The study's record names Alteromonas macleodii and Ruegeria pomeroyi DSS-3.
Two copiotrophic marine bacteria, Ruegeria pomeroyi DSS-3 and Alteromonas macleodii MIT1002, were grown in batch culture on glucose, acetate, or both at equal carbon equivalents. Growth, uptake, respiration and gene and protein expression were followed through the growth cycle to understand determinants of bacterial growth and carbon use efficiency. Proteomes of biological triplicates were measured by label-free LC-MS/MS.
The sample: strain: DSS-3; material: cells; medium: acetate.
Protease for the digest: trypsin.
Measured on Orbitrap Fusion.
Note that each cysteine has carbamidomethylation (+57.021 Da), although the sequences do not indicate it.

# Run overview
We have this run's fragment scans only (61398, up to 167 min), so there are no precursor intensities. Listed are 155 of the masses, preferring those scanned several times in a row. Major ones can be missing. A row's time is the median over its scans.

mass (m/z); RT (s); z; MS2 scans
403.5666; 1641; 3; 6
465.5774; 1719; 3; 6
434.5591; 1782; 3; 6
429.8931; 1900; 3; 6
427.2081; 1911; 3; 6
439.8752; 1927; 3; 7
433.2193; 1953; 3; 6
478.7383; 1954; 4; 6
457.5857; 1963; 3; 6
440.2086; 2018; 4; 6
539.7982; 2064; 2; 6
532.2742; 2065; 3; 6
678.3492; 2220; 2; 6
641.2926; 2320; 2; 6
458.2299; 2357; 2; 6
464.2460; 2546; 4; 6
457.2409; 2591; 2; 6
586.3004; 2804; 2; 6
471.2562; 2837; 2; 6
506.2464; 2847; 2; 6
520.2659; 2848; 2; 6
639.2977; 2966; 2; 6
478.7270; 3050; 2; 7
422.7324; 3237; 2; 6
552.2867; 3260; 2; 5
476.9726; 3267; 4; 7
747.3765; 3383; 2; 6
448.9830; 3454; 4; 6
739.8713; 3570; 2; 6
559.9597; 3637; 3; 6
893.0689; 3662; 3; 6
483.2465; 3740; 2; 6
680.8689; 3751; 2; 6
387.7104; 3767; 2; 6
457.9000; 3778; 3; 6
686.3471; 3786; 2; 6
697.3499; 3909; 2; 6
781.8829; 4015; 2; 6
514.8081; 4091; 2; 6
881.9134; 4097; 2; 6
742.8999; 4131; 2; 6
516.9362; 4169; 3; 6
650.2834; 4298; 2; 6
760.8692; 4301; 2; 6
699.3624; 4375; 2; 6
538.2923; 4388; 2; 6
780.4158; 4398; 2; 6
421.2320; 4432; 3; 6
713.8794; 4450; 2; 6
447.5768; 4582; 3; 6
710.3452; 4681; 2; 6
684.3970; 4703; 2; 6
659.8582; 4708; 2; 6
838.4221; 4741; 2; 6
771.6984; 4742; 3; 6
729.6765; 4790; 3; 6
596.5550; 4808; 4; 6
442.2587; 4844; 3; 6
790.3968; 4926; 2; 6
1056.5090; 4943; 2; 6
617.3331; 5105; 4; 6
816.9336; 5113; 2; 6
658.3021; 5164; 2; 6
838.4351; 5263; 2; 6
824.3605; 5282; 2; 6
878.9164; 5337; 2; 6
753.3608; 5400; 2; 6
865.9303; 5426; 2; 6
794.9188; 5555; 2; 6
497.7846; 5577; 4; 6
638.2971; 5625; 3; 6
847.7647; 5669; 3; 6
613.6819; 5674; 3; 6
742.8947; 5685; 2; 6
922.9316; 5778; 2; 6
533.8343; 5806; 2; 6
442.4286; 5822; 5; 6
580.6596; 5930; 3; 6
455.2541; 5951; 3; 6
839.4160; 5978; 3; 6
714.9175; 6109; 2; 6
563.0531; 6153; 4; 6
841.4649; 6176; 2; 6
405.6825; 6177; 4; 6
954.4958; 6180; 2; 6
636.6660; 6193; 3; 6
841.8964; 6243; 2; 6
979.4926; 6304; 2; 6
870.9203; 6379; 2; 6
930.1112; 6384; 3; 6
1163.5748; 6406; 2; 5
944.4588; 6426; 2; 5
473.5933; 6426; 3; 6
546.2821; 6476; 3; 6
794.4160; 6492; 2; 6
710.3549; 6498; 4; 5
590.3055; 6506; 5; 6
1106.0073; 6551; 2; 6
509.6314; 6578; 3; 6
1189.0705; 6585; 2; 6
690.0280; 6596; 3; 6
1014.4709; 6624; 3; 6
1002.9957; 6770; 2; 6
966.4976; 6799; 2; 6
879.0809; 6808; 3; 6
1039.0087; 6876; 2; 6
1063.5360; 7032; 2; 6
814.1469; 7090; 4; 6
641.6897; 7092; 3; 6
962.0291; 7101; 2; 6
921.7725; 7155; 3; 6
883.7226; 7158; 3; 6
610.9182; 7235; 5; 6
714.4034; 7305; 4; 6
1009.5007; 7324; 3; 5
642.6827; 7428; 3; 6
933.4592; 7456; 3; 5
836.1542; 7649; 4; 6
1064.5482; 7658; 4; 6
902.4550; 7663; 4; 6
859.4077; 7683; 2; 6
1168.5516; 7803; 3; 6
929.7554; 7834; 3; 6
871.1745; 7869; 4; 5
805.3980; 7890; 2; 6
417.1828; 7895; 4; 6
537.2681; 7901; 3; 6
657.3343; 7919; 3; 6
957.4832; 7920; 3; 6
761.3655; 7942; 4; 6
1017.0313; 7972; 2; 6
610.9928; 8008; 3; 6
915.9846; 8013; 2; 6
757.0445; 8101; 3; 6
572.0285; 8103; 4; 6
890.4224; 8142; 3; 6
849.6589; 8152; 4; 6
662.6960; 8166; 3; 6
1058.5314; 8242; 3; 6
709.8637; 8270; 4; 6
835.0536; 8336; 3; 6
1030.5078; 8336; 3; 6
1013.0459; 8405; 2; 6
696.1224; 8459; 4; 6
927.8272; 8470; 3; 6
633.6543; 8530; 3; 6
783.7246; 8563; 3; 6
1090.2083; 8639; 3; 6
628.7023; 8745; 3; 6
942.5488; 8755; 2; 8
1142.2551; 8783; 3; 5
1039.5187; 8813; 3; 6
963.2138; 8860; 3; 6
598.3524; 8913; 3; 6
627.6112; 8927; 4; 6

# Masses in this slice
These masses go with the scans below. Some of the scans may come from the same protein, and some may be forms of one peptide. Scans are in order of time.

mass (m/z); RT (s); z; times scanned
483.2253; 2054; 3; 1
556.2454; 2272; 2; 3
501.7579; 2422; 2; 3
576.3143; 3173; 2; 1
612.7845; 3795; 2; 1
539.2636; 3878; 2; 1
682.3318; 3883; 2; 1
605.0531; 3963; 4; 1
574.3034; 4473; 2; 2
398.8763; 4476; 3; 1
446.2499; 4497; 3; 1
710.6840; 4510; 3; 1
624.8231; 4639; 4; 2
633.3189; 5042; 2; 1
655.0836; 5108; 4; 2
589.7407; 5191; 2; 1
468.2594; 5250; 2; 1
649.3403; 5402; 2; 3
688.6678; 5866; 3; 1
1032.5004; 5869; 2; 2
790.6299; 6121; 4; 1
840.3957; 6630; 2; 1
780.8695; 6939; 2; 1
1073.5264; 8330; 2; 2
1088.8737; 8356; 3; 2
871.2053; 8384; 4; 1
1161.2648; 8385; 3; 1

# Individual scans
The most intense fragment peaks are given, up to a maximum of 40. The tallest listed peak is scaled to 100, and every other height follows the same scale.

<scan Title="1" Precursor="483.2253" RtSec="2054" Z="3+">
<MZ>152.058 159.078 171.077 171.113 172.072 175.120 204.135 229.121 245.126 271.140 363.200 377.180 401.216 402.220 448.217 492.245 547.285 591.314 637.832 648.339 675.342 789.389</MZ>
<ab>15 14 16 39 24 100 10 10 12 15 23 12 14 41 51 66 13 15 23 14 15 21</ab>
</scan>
Ions assigned:
mz,ion
175.120,y1+ +R
363.200,y3+ +TS
492.245,y4+ +E
591.314,y5+ +V
648.339,y6+ +G
245.126,y2-NH3+
159.078,int(GT)
229.121,int(VE)
Call: IEHGTCTGVETSR selected as M+1
How sure: 0.90

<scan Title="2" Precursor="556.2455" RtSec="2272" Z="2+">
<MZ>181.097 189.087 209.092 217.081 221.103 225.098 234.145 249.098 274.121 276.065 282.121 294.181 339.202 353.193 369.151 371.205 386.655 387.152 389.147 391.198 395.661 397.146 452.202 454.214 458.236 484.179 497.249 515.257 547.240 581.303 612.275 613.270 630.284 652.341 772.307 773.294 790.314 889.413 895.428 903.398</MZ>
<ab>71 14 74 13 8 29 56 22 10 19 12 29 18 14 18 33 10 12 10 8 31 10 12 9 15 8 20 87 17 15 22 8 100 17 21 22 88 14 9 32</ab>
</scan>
Ions assigned:
mz,ion
234.145,y2+ +SK
371.205,y3+ +H
458.236,y4+ +S
515.257,y5+ +G
630.284,y6+ +D
790.314,y7+ +C
395.661,y7++
903.398,y8+ +L
452.202,y8++
209.092,b2+ +(pyro)-QP
353.193,y3-H2O+
497.249,y5-H2O+
612.275,y6-H2O+
772.307,y7-H2O+
773.294,y7-NH3+
386.655,y7-H2O++
387.152,y7-NH3++
181.097,a2+
294.181,a3+
547.240,p-H2O++
225.098,int(SH)
274.121,int(LC)
276.065,int(CD)
282.121,int(GSH)
369.151,int(GSHS)
389.147,int(LCD)
397.146,int(DGSH)
Call: (pyro)-QPLCDGSHSK
How sure: 0.99

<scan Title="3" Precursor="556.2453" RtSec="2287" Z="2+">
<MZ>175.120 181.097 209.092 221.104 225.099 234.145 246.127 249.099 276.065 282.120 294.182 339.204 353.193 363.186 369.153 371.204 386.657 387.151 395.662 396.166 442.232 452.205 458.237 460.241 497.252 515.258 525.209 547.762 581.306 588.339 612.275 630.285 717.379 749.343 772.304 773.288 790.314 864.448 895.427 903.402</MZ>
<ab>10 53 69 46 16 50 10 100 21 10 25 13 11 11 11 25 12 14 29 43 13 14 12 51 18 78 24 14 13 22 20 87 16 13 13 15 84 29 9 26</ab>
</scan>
The same precursor as scan 2 and at about the same time. Shared peaks include scan 2's y3+, y4+, y5+, y6+, y7+, y7++, y8+ and y8++.
Ions assigned:
mz,ion
234.145,y2+ +SK
371.204,y3+ +H
458.237,y4+ +S
515.258,y5+ +G
630.285,y6+ +D
790.314,y7+ +C
395.662,y7++
903.402,y8+ +L
452.205,y8++
209.092,b2+ +(pyro)-QP
353.193,y3-H2O+
497.252,y5-H2O+
612.275,y6-H2O+
772.304,y7-H2O+
773.288,y7-NH3+
386.657,y7-H2O++
387.151,y7-NH3++
181.097,a2+
294.182,a3+
225.099,int(SH)
276.065,int(CD)
282.120,int(GSH)
369.153,int(GSHS)
Call: (pyro)-QPLCDGSHSK
How sure: 0.99

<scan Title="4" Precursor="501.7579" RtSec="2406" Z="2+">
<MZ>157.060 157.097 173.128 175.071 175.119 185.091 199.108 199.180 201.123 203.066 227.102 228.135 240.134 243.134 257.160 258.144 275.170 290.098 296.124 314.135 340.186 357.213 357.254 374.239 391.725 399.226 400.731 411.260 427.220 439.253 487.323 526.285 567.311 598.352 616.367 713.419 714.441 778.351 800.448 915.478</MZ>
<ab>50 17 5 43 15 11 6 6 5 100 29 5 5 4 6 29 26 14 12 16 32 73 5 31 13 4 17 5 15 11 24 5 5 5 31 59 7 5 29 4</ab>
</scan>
Ions assigned:
mz,ion
275.170,y2+ +QK
374.239,y3+ +V
487.323,y4+ +I
616.367,y5+ +E
713.419,y6+ +P
357.213,y6++
800.448,y7+ +S
400.731,y7++
915.478,y8+ +D
203.066,b2+ +SD
290.098,b3+ +S
257.160,y2-H2O+
258.144,y2-NH3+
598.352,y5-H2O+
391.725,y7-H2O++
175.071,a2+
157.097,int(SP-CO)
185.091,int(SP)
199.108,int(PE-CO)
227.102,int(PE)
228.135,int(VQ)
243.134,int(EI)
296.124,int(SPE-H2O)
314.135,int(SPE)
340.186,int(PEI)
427.220,int(SPEI)
439.253,int(PEIV)
567.311,int(PEIVQ)
Call: SDSPEIVQK
How sure: 0.99

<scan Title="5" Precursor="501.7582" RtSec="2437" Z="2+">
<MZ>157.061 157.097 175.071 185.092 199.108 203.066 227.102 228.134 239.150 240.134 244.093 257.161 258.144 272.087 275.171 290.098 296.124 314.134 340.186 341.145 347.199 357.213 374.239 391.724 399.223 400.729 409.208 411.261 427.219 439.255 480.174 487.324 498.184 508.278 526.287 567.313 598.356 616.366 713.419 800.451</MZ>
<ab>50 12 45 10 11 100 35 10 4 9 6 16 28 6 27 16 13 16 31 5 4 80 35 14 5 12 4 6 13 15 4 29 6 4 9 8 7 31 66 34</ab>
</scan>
Same precursor as scan 4. The peaks in common include that scan's y2+, y3+, y4+, y5+, y6+, y6++, y7+ and y7++.
Ions assigned:
mz,ion
275.171,y2+ +QK
374.239,y3+ +V
487.324,y4+ +I
616.366,y5+ +E
713.419,y6+ +P
357.213,y6++
800.451,y7+ +S
400.729,y7++
203.066,b2+ +SD
290.098,b3+ +S
257.161,y2-H2O+
258.144,y2-NH3+
598.356,y5-H2O+
391.724,y7-H2O++
272.087,b3-H2O+
498.184,b5-H2O+
175.071,a2+
157.097,int(SP-CO)
185.092,int(SP)
199.108,int(PE-CO)
227.102,int(PE)
228.134,int(VQ)
296.124,int(SPE-H2O)
314.134,int(SPE)
340.186,int(PEI)
427.219,int(SPEI)
439.255,int(PEIV)
567.313,int(PEIVQ)
Call: SDSPEIVQK
How sure: 0.99

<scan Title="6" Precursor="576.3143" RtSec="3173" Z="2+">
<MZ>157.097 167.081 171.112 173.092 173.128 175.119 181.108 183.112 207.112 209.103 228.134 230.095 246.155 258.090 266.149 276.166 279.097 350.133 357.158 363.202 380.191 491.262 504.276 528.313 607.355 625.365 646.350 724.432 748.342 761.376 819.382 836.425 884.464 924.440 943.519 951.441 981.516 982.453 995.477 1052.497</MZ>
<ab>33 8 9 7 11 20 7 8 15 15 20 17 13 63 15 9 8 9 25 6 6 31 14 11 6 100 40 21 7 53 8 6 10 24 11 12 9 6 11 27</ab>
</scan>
Ions assigned:
mz,ion
528.313,y5+
625.365,y6+ +P
724.432,y7+ +V
884.464,y8+ +C
981.516,y9+ +P
491.262,y9++
171.112,b2+ +AV
357.158,int(VPC)
380.191,int(PPGQ)
Call: AVPCVPPGQVK
How sure: 0.90
Probable co-eluting peptide: VGAYDAATVER (2+, m/z 576.29): b2+ 157.097, y1+ 175.119, b3+ 228.134, y4+ 504.276, y6+ 646.350, y7+ 761.376, y8+ 924.440, y9+ 995.477, y10+ 1052.497

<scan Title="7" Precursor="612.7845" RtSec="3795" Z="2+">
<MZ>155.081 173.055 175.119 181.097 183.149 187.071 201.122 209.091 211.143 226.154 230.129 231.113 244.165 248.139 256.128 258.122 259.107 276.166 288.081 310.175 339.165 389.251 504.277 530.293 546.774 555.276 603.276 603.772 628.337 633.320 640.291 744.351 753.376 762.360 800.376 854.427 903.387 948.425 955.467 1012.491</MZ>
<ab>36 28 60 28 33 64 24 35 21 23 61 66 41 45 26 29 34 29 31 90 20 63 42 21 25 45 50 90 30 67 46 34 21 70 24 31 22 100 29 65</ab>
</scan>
Ions assigned:
mz,ion
175.119,y1+ +R
276.166,y2+ +T
389.251,y3+ +L
504.277,y4+ +D
633.320,y5+ +E
762.360,y6+ +E
948.425,y8+ +GE
744.351,y6-H2O+
258.122,b2-H2O+
259.107,b2-NH3+
248.139,a2+
603.276,p-H2O++
603.772,p-NH3++
187.071,int(GE)
Call: QFGEEEDLTR selected as M+1
How sure: 0.90
Probable co-eluting peptide: LPGTTISQDYK (2+, m/z 611.82): b2+ 211.143, y2+ 310.175, y5+ 640.291, y6+ 753.376, y7+ 854.427, y8+ 955.467, y9+ 1012.491

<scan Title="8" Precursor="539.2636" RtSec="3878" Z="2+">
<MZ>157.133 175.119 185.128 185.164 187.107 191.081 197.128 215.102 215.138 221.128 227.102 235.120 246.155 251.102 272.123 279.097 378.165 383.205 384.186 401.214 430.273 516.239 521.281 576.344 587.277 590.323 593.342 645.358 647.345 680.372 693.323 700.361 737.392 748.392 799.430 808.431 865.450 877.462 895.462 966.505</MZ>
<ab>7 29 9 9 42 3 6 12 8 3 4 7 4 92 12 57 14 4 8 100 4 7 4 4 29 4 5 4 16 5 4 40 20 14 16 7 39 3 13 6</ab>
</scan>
Ions assigned:
mz,ion
175.119,y1+ +R
401.214,y3+ +PE
516.239,y4+ +D
587.277,y5+ +A
700.361,y6+ +I
799.430,y7+ +V
279.097,b2+ +DY
378.165,b3+ +V
383.205,y3-H2O+
384.186,y3-NH3+
251.102,a2+
157.133,int(IA-CO)
185.128,int(IA)
227.102,int(PE)
Call: DYVIADPER
How sure: 0.99

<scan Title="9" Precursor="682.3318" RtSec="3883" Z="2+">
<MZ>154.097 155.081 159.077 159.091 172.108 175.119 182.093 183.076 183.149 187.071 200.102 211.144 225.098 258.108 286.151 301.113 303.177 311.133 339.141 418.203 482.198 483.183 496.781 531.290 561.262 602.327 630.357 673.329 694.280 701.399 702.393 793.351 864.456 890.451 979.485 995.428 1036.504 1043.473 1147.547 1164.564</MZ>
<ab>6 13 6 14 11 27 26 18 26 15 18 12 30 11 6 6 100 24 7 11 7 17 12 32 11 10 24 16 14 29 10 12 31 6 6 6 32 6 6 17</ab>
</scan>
Ions assigned:
mz,ion
175.119,y1+ +R
303.177,y2+ +Q
418.203,y3+ +D
531.290,y4+ +L
630.357,y5+ +V
701.399,y6+ +A
864.456,y7+ +Y
979.485,y8+ +D
1036.504,y9+ +G
1164.564,y10+ +Q
200.102,b2+ +QA
286.151,y2-NH3+
1147.547,y10-NH3+
182.093,b2-H2O+
183.076,b2-NH3+
311.133,b3-NH3+
482.198,b5-H2O+
483.183,b5-NH3+
1043.473,b10-H2O+
172.108,a2+
673.329,p-H2O++
301.113,int(QGD)
Call: QAQGDYAVLDQR
How sure: 0.99

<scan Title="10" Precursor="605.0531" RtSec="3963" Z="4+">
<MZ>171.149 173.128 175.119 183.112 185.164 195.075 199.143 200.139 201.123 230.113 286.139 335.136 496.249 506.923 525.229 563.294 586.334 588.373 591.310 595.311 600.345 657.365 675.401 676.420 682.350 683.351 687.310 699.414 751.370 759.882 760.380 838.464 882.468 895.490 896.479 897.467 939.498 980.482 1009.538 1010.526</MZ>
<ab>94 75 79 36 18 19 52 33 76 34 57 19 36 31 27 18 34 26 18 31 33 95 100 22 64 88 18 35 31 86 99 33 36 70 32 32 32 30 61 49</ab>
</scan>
Ions assigned:
mz,ion
897.467,y7+
759.882,y14++
506.923,y14+++
230.113,b2+ +TQ
751.370,y14-NH3++
760.380,y14++ M+1
Call: TQGDLGDIVPGTHASAPEHHHLK
How sure: 0.45
Also possible: none of these (prob. 0.55)

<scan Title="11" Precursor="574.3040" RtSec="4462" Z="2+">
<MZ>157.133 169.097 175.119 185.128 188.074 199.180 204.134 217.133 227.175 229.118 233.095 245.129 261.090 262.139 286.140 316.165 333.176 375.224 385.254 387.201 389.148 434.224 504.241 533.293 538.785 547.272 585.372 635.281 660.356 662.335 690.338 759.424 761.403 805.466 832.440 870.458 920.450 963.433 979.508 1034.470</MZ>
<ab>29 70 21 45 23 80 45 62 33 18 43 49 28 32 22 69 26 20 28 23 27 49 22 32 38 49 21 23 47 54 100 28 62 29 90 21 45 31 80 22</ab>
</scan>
Ions assigned:
mz,ion
204.134,y2+ +GK
333.176,y3+ +E
434.224,y4+ +T
533.293,y5+ +V
662.335,y6+ +E
761.403,y7+ +V
832.440,y8+ +A
979.508,y9+ +F
538.785,y10++ +P
169.097,b2+ +AP
316.165,b3+ +F
387.201,b4+ +A
Call: APFAVEVTEGK
How sure: 0.99

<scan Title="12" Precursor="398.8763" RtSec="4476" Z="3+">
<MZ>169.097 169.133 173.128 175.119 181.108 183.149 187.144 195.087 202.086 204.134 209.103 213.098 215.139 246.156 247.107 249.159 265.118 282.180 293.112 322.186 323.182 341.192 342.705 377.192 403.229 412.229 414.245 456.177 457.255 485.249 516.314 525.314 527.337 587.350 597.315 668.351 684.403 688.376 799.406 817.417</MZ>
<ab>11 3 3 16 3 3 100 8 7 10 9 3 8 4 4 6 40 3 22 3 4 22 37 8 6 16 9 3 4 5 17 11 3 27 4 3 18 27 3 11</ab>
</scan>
Ions assigned:
mz,ion
204.134,y2+ +GK
341.192,y3+ +H
412.229,y4+ +A
525.314,y5+ +L
688.376,y6+ +Y
817.417,y7+ +E
215.139,b2+ +TI
323.182,y3-H2O+
799.406,y7-H2O+
187.144,a2+
181.108,int(AH-CO)
195.087,int(HG)
209.103,int(AH)
265.118,int(YE-CO)
293.112,int(YE)
322.186,int(LAH)
456.177,int(YEY)
485.249,int(YLAH)
Call: TIYEYLAHGK
How sure: 0.99
Probable co-eluting peptide: IPALLDR (2+, m/z 399.25): y1+ 175.119, b3+ 282.180, y3+ 403.229, y4+ 516.314, y5+ 587.350, y6+ 684.403

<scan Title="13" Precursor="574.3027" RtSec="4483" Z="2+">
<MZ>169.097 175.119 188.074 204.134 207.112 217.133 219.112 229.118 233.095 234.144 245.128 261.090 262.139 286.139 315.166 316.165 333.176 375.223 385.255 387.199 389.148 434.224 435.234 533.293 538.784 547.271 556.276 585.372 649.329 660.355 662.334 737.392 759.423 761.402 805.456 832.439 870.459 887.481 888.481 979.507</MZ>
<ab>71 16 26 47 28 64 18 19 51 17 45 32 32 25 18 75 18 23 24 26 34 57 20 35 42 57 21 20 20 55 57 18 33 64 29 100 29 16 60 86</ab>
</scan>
Same precursor as scan 11 and at about the same time. Recurring here: that scan's y3+, y4+, y5+, y6+, y7+, y8+, y9+ and y10++.
Ions assigned:
mz,ion
204.134,y2+ +GK
333.176,y3+ +E
434.224,y4+ +T
533.293,y5+ +V
662.334,y6+ +E
761.402,y7+ +V
832.439,y8+ +A
979.507,y9+ +F
538.784,y10++ +P
169.097,b2+ +AP
316.165,b3+ +F
387.199,b4+ +A
315.166,y3-H2O+
217.133,int(PF-CO)
219.112,int(FA)
229.118,int(VE)
245.128,int(PF)
Call: APFAVEVTEGK
How sure: 0.99

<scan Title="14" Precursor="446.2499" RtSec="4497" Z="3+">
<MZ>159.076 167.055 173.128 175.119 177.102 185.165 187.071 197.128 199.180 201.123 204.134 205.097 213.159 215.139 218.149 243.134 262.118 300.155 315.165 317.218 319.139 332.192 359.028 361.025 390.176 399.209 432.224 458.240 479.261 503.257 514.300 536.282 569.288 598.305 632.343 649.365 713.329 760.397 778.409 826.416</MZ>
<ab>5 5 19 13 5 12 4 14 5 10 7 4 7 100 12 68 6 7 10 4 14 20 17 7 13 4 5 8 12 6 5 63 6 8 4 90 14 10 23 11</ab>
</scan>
Ions assigned:
mz,ion
175.119,y1+ +R
713.329,y6+
826.416,y7+ +I
Call: GILNLIHSDAQR
How sure: 0.80
Also possible: none of these (prob. 0.20)
Probable co-eluting peptide: LEIGFNAK (2+, m/z 446.25): y2+ 218.149, b2+ 243.134, y3+ 332.192, y4+ 479.261, y5+ 536.282, y6+ 649.365, y7+ 778.409

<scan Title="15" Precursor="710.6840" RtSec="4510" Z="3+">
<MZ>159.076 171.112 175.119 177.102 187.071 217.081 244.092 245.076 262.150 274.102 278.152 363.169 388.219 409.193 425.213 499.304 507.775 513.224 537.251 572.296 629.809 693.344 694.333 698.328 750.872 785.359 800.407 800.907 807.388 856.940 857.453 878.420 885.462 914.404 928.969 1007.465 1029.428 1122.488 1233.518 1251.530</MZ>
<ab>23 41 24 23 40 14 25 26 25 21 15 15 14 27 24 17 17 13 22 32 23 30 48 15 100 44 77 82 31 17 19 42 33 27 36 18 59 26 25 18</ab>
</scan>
Ions assigned:
mz,ion
175.119,y1+ +R
499.304,y5+
507.775,y10++
572.296,y11++ +E
629.809,y12++ +D
694.333,y13++ +E
750.872,y14++ +L
800.407,y15++ +V
856.940,y16++ +L
885.462,y17++ +G
928.969,y18++ +S
274.102,b3+ +SGE
513.224,b6-H2O+
800.907,y15++ M+1
Call: SGESGLVLEDETGNSRPLGGR
How sure: 0.99

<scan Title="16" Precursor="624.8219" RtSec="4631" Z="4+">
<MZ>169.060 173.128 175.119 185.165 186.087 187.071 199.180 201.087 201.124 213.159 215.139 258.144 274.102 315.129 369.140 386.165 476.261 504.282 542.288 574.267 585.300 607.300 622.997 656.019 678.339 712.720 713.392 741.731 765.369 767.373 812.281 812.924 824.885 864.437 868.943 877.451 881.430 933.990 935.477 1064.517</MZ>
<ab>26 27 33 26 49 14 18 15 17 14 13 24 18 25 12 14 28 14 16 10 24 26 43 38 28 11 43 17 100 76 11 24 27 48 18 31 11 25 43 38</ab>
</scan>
Compared with scan 15, this peptide measures about 366.23 Da heavier. The peaks in common include that scan's b3+ and y1+. Shifted by that mass, divided by the ion's charge: that scan's y12++ to 812.924 (y15++ here), y13++ to 877.451 (y16++ here), y14++ to 933.990 (y17++ here).
Ions assigned:
mz,ion
175.119,y1+ +R
812.924,y15++
542.288,y15+++
877.451,y16++ +E
585.300,y16+++
933.990,y17++ +L
622.997,y17+++
656.019,y18+++ +V
712.720,y20+++ +GL
741.731,y21+++ +S
274.102,b3+ +SGE
868.943,y16-NH3++
258.144,int(SGL)
Call: SGESGLVLEDETGNSRPLGGRPLR
How sure: 0.90
Probable co-eluting peptide: GQEAVSAMGPFR (2+, m/z 625.30): b2+ 186.087, b3+ 315.129, b4+ 386.165, y4+ 476.261, y5+ 607.300, y6+ 678.339, y7+ 765.369, y8+ 864.437, y9+ 935.477, y10+ 1064.517

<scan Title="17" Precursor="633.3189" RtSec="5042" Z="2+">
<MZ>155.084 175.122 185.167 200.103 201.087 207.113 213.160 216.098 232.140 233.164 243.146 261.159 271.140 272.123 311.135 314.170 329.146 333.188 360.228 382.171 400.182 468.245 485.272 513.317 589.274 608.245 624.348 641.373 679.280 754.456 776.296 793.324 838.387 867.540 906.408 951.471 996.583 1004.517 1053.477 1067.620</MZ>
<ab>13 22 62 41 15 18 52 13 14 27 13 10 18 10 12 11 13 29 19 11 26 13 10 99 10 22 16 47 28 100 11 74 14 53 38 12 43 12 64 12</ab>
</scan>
Ions assigned:
mz,ion
232.140,y2+ +GR
333.188,y3+ +T
608.245,y5+ +CD
679.280,y6+ +A
793.324,y7+ +N
906.408,y8+ +L
1053.477,y9+ +F
213.160,b2+ +LV
360.228,b3+ +F
776.296,y7-NH3+
185.167,a2+
233.164,int(FL-CO)
261.159,int(FL)
Call: LVFLNACDTGR
How sure: 0.99
Probable co-eluting peptide: AGAAEILQPALGR (2+, m/z 633.86): b3+ 200.103, b4+ 271.140, b5+ 400.182, y5+ 513.317, y6+ 641.373, y7+ 754.456, y8+ 867.540, y9+ 996.583, y10+ 1067.620

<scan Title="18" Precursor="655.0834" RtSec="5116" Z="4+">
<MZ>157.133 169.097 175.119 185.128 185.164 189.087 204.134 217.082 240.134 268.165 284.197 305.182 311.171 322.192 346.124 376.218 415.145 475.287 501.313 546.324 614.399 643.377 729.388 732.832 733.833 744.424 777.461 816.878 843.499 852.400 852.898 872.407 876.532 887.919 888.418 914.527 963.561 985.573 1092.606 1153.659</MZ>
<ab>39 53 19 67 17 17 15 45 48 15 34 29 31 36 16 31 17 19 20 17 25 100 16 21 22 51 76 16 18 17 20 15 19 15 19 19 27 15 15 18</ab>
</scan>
Ions assigned: nothing assigned
Call: not identified

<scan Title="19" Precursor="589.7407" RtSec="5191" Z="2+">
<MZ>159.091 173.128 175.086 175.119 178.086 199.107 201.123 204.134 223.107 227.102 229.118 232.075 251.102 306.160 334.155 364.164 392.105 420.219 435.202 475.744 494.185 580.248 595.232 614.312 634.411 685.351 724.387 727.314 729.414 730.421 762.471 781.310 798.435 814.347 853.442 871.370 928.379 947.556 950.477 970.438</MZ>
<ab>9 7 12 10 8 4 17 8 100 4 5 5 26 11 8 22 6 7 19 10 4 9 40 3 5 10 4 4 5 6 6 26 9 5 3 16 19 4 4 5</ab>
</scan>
Ions assigned:
mz,ion
204.134,y2+ +GK
364.164,y3+ +C
435.202,y4+ +A
595.232,y5+ +C
781.310,y6+ +W
928.379,y7+ +F
251.102,b2+ +SY
223.107,a2+
232.075,int(CA)
306.160,int(FW-CO)
334.155,int(FW)
392.105,int(CAC)
494.185,int(FWC)
159.091,imm. W
Call: SYFWCACGK
How sure: 0.99

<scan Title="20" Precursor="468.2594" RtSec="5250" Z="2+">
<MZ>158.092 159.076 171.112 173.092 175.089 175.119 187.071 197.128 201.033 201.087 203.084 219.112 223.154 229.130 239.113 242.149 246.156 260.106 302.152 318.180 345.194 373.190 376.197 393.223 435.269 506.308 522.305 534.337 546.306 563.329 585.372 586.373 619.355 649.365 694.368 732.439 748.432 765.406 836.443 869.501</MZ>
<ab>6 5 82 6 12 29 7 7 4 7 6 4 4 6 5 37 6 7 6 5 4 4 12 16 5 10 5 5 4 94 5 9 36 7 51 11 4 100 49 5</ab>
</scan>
Ions assigned:
mz,ion
175.119,y1+ +R
246.156,y2+ +A
393.223,y3+ +F
506.308,y4+ +L
563.329,y5+ +G
694.368,y6+ +M
765.406,y7+ +A
836.443,y8+ +A
171.112,b2+ +VA
242.149,b3+ +A
373.190,b4+ +M
158.092,y1-NH3+
229.130,y2-NH3+
376.197,y3-NH3+
546.306,y5-NH3+
345.194,a4+
175.089,int(AM-CO)
203.084,int(AM)
219.112,int(FA)
260.106,int(AMG)
302.152,int(MGL)
318.180,int(GLF)
Call: VAAMGLFAR
How sure: 0.99
Probable co-eluting peptide: GCSMTHLPSFIR (3+, m/z 469.23): y3+ 435.269, y4+ 522.305, y5+ 619.355, y6+ 732.439, y7+ 869.501

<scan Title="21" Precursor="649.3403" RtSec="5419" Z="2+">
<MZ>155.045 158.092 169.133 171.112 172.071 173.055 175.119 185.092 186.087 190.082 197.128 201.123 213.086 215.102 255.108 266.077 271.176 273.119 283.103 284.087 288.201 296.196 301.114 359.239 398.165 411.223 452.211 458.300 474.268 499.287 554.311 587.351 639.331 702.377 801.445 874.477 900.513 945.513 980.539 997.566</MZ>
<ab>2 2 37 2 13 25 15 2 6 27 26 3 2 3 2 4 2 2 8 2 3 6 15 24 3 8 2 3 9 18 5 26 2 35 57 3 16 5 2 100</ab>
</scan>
Ions assigned:
mz,ion
175.119,y1+ +R
288.201,y2+ +L
359.239,y3+ +A
474.268,y4+ +D
587.351,y5+ +I
702.377,y6+ +D
801.445,y7+ +V
900.513,y8+ +V
997.566,y9+ +P
499.287,y9++
173.055,b2+ +DG
301.114,b3+ +Q
398.165,b4+ +P
158.092,y1-NH3+
271.176,y2-NH3+
980.539,y9-NH3+
554.311,y10-H2O++
155.045,b2-H2O+
283.103,b3-H2O+
284.087,b3-NH3+
273.119,a3+
169.133,int(PV-CO)
186.087,int(GQ)
197.128,int(PV)
215.102,int(VD)
296.196,int(PVV)
411.223,int(PVVD)
639.331,int(PVVDID)
Call: DGQPVVDIDALR
How sure: 0.99

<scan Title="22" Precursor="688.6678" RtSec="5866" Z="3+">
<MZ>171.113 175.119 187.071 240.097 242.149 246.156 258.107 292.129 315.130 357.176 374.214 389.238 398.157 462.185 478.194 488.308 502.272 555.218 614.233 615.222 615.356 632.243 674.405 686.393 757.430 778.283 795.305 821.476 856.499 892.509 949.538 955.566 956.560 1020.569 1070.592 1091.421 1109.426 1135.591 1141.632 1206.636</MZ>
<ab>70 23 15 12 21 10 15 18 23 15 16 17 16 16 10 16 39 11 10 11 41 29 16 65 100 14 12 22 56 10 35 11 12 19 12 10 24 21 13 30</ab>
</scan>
Ions assigned:
mz,ion
175.119,y1+ +R
246.156,y2+ +A
374.214,y3+ +Q
502.272,y4+ +Q
615.356,y5+ +I
686.393,y6+ +A
757.430,y7+ +A
856.499,y8+ +V
955.566,y9+ +V
1070.592,y10+ +D
1141.632,y11+ +A
632.243,b5+
795.305,b6+ +Y
1109.426,b9+ +QAD
240.097,b2-NH3+
614.233,b5-H2O+
615.222,b5-NH3+
778.283,b6-NH3+
1091.421,b9-H2O+
187.071,int(AD)
292.129,int(QY)
315.130,int(QAD)
478.194,int(YQAD)
Call: QQSCQYQADVVAAIQQAR
How sure: 0.99
Probable co-eluting peptide: AVADAGAFSVVLEK (2+, m/z 688.87): b2+ 171.113, b3+ 242.149, b4+ 357.176, y3+ 389.238, y4+ 488.308, y6+ 674.405, y7+ 821.476, y8+ 892.509, y9+ 949.538, y10+ 1020.569, y11+ 1135.591, y12+ 1206.636

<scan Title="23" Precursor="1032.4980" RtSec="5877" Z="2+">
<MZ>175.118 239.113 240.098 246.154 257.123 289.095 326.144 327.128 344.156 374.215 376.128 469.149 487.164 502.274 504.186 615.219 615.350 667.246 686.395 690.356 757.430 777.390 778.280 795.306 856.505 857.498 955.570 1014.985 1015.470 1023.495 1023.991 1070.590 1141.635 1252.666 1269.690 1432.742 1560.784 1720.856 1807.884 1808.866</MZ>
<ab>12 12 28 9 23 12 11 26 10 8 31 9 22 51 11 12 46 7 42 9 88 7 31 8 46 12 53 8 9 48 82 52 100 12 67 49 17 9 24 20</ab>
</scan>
The same neutral mass as scan 22, at another charge and at about the same time. The peaks in common include that scan's y4+, y5+, y6+, y7+, y8+, y9+, y10+ and y11+.
Ions assigned:
mz,ion
175.118,y1+ +R
246.154,y2+ +A
374.215,y3+ +Q
502.274,y4+ +Q
615.350,y5+ +I
686.395,y6+ +A
757.430,y7+ +A
856.505,y8+ +V
955.570,y9+ +V
1070.590,y10+ +D
1141.635,y11+ +A
1269.690,y12+ +Q
1432.742,y13+ +Y
1560.784,y14+ +Q
1720.856,y15+ +C
1807.884,y16+ +S
257.123,b2+ +QQ
344.156,b3+ +S
504.186,b4+ +C
795.306,b6+ +QY
1252.666,y12-NH3+
239.113,b2-H2O+
240.098,b2-NH3+
326.144,b3-H2O+
327.128,b3-NH3+
487.164,b4-NH3+
615.219,b5-NH3+
778.280,b6-NH3+
1023.495,p-H2O++
1023.991,p-NH3++
289.095,int(CQ)
376.128,int(QSC)
Call: QQSCQYQADVVAAIQQAR
How sure: 0.99

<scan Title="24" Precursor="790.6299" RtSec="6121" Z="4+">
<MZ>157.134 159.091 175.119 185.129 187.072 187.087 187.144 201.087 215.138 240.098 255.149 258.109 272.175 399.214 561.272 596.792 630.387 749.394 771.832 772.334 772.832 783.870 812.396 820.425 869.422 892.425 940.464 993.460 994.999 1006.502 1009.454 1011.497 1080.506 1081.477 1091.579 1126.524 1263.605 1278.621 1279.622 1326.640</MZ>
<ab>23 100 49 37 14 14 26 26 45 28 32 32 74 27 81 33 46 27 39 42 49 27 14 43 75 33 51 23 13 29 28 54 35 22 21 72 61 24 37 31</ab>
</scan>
Ions assigned: nothing assigned
Call: unidentified

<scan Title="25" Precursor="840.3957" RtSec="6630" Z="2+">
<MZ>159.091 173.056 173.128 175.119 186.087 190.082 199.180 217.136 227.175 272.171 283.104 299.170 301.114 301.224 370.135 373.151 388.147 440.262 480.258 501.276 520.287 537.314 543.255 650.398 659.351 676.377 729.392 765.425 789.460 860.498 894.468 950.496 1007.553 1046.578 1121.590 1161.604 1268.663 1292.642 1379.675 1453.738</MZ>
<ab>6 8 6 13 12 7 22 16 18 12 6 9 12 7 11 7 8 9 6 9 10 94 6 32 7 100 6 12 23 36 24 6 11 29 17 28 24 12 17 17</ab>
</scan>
Ions assigned:
mz,ion
175.119,y1+ +R
480.258,y4+ +AYA
676.377,y6+ +PV
789.460,y7+ +I
860.498,y8+ +A
1046.578,y9+ +W
1161.604,y10+ +D
1292.642,y11+ +M
1379.675,y12+ +S
173.056,b2+ +DG
301.114,b3+ +Q
388.147,b4+ +S
659.351,y6-NH3+
283.104,b3-H2O+
370.135,b4-H2O+
186.087,int(GQ)
373.151,int(DWA)
159.091,imm. W
Call: DGQSMDWAIPVAYAR
How sure: 0.99
Probable co-eluting peptide: ILGQFNLEDIPPAPR (2+, m/z 840.46): b2+ 227.175, y2+ 272.171, y4+ 440.262, y5+ 537.314, y6+ 650.398, y7+ 765.425, y8+ 894.468, y9+ 1007.553, y10+ 1121.590, y11+ 1268.663, y13+ 1453.738

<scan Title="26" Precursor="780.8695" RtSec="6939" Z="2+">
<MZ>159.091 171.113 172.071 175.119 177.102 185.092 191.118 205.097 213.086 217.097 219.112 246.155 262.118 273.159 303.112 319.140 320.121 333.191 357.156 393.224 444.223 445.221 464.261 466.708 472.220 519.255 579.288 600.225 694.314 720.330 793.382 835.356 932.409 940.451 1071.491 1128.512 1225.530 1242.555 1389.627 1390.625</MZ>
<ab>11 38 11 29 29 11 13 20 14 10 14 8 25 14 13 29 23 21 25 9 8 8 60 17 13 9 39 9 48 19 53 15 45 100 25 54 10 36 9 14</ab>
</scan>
Ions assigned:
mz,ion
175.119,y1+ +R
246.155,y2+ +A
393.224,y3+ +F
464.261,y4+ +A
579.288,y5+ +D
694.314,y6+ +D
793.382,y7+ +V
940.451,y8+ +F
1071.491,y9+ +M
1128.512,y10+ +G
1242.555,y11+ +N
1389.627,y12+ +F
171.113,b2+ +VA
1225.530,y11-NH3+
472.220,b5-NH3+
172.071,int(NG)
191.118,int(AF-CO)
219.112,int(AF)
262.118,int(FN)
303.112,int(NGM)
319.140,int(FNG)
1390.625,y12+ M+1
Call: VAFNGMFVDDAFAR selected as M+1
How sure: 0.99

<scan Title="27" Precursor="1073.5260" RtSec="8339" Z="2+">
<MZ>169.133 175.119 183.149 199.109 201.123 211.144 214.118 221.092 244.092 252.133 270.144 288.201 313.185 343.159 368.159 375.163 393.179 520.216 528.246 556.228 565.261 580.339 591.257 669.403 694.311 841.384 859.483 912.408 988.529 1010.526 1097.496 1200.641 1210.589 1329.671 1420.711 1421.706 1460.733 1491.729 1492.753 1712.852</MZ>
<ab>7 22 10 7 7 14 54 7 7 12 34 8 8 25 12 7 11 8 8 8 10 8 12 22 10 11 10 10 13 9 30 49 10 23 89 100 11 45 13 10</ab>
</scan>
Ions assigned:
mz,ion
393.179,y3+ +MDK
565.261,y5+ +TA
694.311,y6+ +E
841.384,y7+ +F
912.408,y8+ +A
1097.496,y10+ +NA
1210.589,y11+ +I
1420.711,y13+ +PL
1491.729,y14+ +A
375.163,y3-H2O+
270.144,b3-H2O+
368.159,int(FGY)
1421.706,y13+ M+1
Call: VSTFGYAPLINAAFETAMDK
How sure: 0.90

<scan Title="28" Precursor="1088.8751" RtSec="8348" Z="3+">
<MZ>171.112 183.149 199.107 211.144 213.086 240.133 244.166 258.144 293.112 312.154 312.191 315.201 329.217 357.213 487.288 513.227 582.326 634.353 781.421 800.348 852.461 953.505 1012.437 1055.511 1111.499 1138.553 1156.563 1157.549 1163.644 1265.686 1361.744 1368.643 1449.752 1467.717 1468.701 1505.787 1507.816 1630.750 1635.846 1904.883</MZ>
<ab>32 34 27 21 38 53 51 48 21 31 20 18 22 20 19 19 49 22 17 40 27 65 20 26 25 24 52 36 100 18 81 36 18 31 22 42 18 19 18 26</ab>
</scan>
Ions assigned:
mz,ion
244.166,y2+ +PK
315.201,y3+ +A
487.288,y5+ +AT
634.353,y6+ +F
781.421,y7+ +F
852.461,y8+ +A
953.505,y9+ +T
1163.644,y11+ +PI
582.326,y11++
1361.744,y13+ +PT
1505.787,y15+ +GS
258.144,b3+ +VSA
357.213,b4+ +V
1055.511,b9+
1156.563,b10+ +T
1368.643,b12+ +PD
1467.717,b13+ +V
1630.750,b14+ +Y
240.133,b3-H2O+
1138.553,b10-H2O+
329.217,a4+
171.112,int(AV)
183.149,int(PI-CO)
199.107,int(TP)
211.144,int(PI)
213.086,int(PD)
293.112,int(YE)
312.154,int(PDV)
312.191,int(TPI)
513.227,int(PFHM)
Call: VSAVPFHMWTPDVYEGSPTPITAFFATAPK
How sure: 0.99

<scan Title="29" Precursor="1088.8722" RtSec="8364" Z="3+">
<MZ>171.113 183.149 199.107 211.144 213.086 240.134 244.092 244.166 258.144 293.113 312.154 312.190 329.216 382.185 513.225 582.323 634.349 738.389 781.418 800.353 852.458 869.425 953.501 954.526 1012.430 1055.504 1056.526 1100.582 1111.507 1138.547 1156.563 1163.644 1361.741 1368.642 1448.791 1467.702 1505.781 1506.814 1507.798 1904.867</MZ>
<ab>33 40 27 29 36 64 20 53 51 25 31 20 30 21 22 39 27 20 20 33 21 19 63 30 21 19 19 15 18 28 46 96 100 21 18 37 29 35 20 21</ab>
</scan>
The same precursor as scan 28 and at about the same time. Shared peaks include scan 28's y6+, y7+, y8+, y9+, y11+, y11++, y13+ and y15+.
Ions assigned:
mz,ion
244.166,y2+ +PK
634.349,y6+
781.418,y7+ +F
852.458,y8+ +A
953.501,y9+ +T
1163.644,y11+ +PI
582.323,y11++
1361.741,y13+ +PT
1448.791,y14+ +S
1505.781,y15+ +G
258.144,b3+ +VSA
738.389,b7+
869.425,b8+ +M
1055.504,b9+ +W
1156.563,b10+ +T
1368.642,b12+ +PD
1467.702,b13+ +V
240.134,b3-H2O+
1138.547,b10-H2O+
171.113,int(AV)
183.149,int(PI-CO)
199.107,int(TP)
211.144,int(PI)
213.086,int(PD)
293.113,int(YE)
312.154,int(PDV)
312.190,int(TPI)
382.185,int(PFH)
513.225,int(PFHM)
800.353,int(PFHMWT)
Call: VSAVPFHMWTPDVYEGSPTPITAFFATAPK
How sure: 0.99

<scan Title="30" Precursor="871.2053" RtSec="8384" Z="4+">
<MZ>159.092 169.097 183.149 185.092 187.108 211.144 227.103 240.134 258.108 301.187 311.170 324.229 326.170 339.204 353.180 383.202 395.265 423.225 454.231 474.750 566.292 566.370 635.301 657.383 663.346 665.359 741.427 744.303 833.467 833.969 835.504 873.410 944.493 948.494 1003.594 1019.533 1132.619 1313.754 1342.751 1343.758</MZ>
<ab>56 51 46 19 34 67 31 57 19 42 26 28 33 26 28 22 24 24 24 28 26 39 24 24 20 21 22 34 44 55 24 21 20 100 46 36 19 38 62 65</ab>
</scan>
Ions assigned:
mz,ion
566.292,y4+
665.359,y5+ +V
948.494,y7+ +PW
474.750,y7++
1019.533,y8+ +A
1132.619,y9+ +I
1342.751,y11+ +PL
454.231,b5+
187.108,a2+
240.134,int(PAA)
324.229,int(IPL)
339.204,int(VPAA)
395.265,int(AIPL)
159.092,imm. W
1343.758,y11+ M+1
Call: DVPAAVAATSPTWPENYNAAIPLIAPWVYQQK
How sure: 0.60
Also possible: none of these (prob. 0.40)

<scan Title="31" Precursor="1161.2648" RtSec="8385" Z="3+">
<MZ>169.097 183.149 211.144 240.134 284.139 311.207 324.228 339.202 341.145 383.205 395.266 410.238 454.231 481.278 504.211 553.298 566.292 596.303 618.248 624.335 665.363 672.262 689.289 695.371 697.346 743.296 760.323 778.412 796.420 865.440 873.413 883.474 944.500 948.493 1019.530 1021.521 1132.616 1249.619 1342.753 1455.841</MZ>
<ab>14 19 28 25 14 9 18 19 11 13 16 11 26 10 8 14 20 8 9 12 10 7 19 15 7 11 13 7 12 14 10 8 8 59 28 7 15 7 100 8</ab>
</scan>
Ions assigned:
mz,ion
566.292,y4+
665.363,y5+ +V
948.493,y7+ +PW
1019.530,y8+ +A
1132.616,y9+ +I
1342.753,y11+ +PL
1455.841,y12+ +I
454.231,b5+
553.298,b6+ +V
624.335,b7+ +A
695.371,b8+ +A
796.420,b9+ +T
778.412,b9-H2O+
865.440,b10-H2O+
1249.619,b13-H2O+
169.097,int(PA)
183.149,int(IP-CO)
211.144,int(IP)
240.134,int(PAA)
284.139,int(WP)
324.228,int(IPL)
339.202,int(VPAA)
341.145,int(PEN)
383.205,int(PWV)
395.266,int(AIPL)
410.238,int(PAAVA)
481.278,int(PAAVAA)
504.211,int(PENY)
618.248,int(PENYN)
689.289,int(PENYNA)
Call: DVPAAVAATSPTWPENYNAAIPLIAPWVYQQK
How sure: 0.90

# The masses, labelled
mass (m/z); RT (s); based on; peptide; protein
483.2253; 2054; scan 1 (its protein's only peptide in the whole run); IEHGTCTGVETSR selected as M+1; Sarcosine oxidase, beta subunit family (Q5LT26) (rests on one peptide)
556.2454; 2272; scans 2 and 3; (pyro)-QPLCDGSHSK; Iron-binding zinc finger CDGSH type domain-containing protein (Q5LUV9)
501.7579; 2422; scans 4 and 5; SDSPEIVQK; Iron-binding zinc finger CDGSH type domain-containing protein (Q5LUV9)
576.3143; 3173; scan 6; AVPCVPPGQVK; Excinuclease ABC subunit A (V5V0K4)
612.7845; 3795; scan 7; QFGEEEDLTR selected as M+1; -
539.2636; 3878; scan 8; DYVIADPER; pstA
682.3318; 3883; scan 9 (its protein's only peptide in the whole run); QAQGDYAVLDQR; DUF3445 domain-containing protein (Q5LT32) (rests on one peptide)
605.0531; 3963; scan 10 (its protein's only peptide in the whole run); TQGDLGDIVPGTHASAPEHHHLK (only a guess); Uncharacterized protein (Q5LUW9), if the peptide is right (rests on one peptide)
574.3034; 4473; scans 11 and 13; APFAVEVTEGK; Iron-binding zinc finger CDGSH type domain-containing protein (Q5LUV9)
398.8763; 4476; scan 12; TIYEYLAHGK; Uncharacterized protein (Q5LLA3)
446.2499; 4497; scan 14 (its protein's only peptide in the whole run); GILNLIHSDAQR (uncertain); Sarcosine oxidase, beta subunit family (Q5LT26), if the peptide is right (rests on one peptide)
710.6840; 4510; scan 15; SGESGLVLEDETGNSRPLGGR; Uncharacterized protein (Q5LLA3)
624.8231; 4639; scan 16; SGESGLVLEDETGNSRPLGGRPLR; Uncharacterized protein (Q5LLA3)
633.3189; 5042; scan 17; LVFLNACDTGR; Uncharacterized protein (Q5LLA3)
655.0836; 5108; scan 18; no label; -
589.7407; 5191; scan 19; SYFWCACGK; Iron-binding zinc finger CDGSH type domain-containing protein (Q5LUV9)
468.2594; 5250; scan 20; VAAMGLFAR; nuoN
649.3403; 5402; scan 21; DGQPVVDIDALR; nuoN
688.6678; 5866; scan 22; QQSCQYQADVVAAIQQAR; Uncharacterized protein (Q5LSL9)
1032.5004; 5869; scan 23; QQSCQYQADVVAAIQQAR; Uncharacterized protein (Q5LSL9)
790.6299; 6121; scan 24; no label; -
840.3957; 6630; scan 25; DGQSMDWAIPVAYAR; Uncharacterized protein (Q5LLA3)
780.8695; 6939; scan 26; VAFNGMFVDDAFAR selected as M+1; nuoN
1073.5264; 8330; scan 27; VSTFGYAPLINAAFETAMDK; pstA
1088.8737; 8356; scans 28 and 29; VSAVPFHMWTPDVYEGSPTPITAFFATAPK; nuoN
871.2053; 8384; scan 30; DVPAAVAATSPTWPENYNAAIPLIAPWVYQQK (uncertain); Uncharacterized protein (Q5LSL9), if the peptide is right
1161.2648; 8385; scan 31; DVPAAVAATSPTWPENYNAAIPLIAPWVYQQK; Uncharacterized protein (Q5LSL9)

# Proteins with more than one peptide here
- Scans 2, 3, 4, 5, 11, 13 and 19: 4 peptides of Iron-binding zinc finger CDGSH type domain-containing protein (SPO0943, Q5LUV9). These scans cover residues 2-30 and 70-79 of its 80 residues.
- Scans 8 and 27: 2 peptides of Phosphate transport system permease protein PstA (pstA, Q5LS20). These scans cover residues 95-114 and 140-148 of its 450 residues.
- Scans 12, 15, 16, 17 and 25: 5 peptides of Uncharacterized protein (SPOA0123, Q5LLA3). These scans cover residues 838-861, 871-881, 926-935 and 953-967 of its 986 residues.
- Scans 20, 21, 26, 28 and 29: 4 peptides of NADH-quinone oxidoreductase subunit N (nuoN, Q5LPT6). These scans cover residues 62-75, 218-256 and 348-359 of its 480 residues.
- Scans 22, 23 and 31: 2 peptides of Uncharacterized protein (SPO1748, Q5LSL9). These scans cover residues 22-39 and 47-78 of its 98 residues. Scan 30 may belong here too.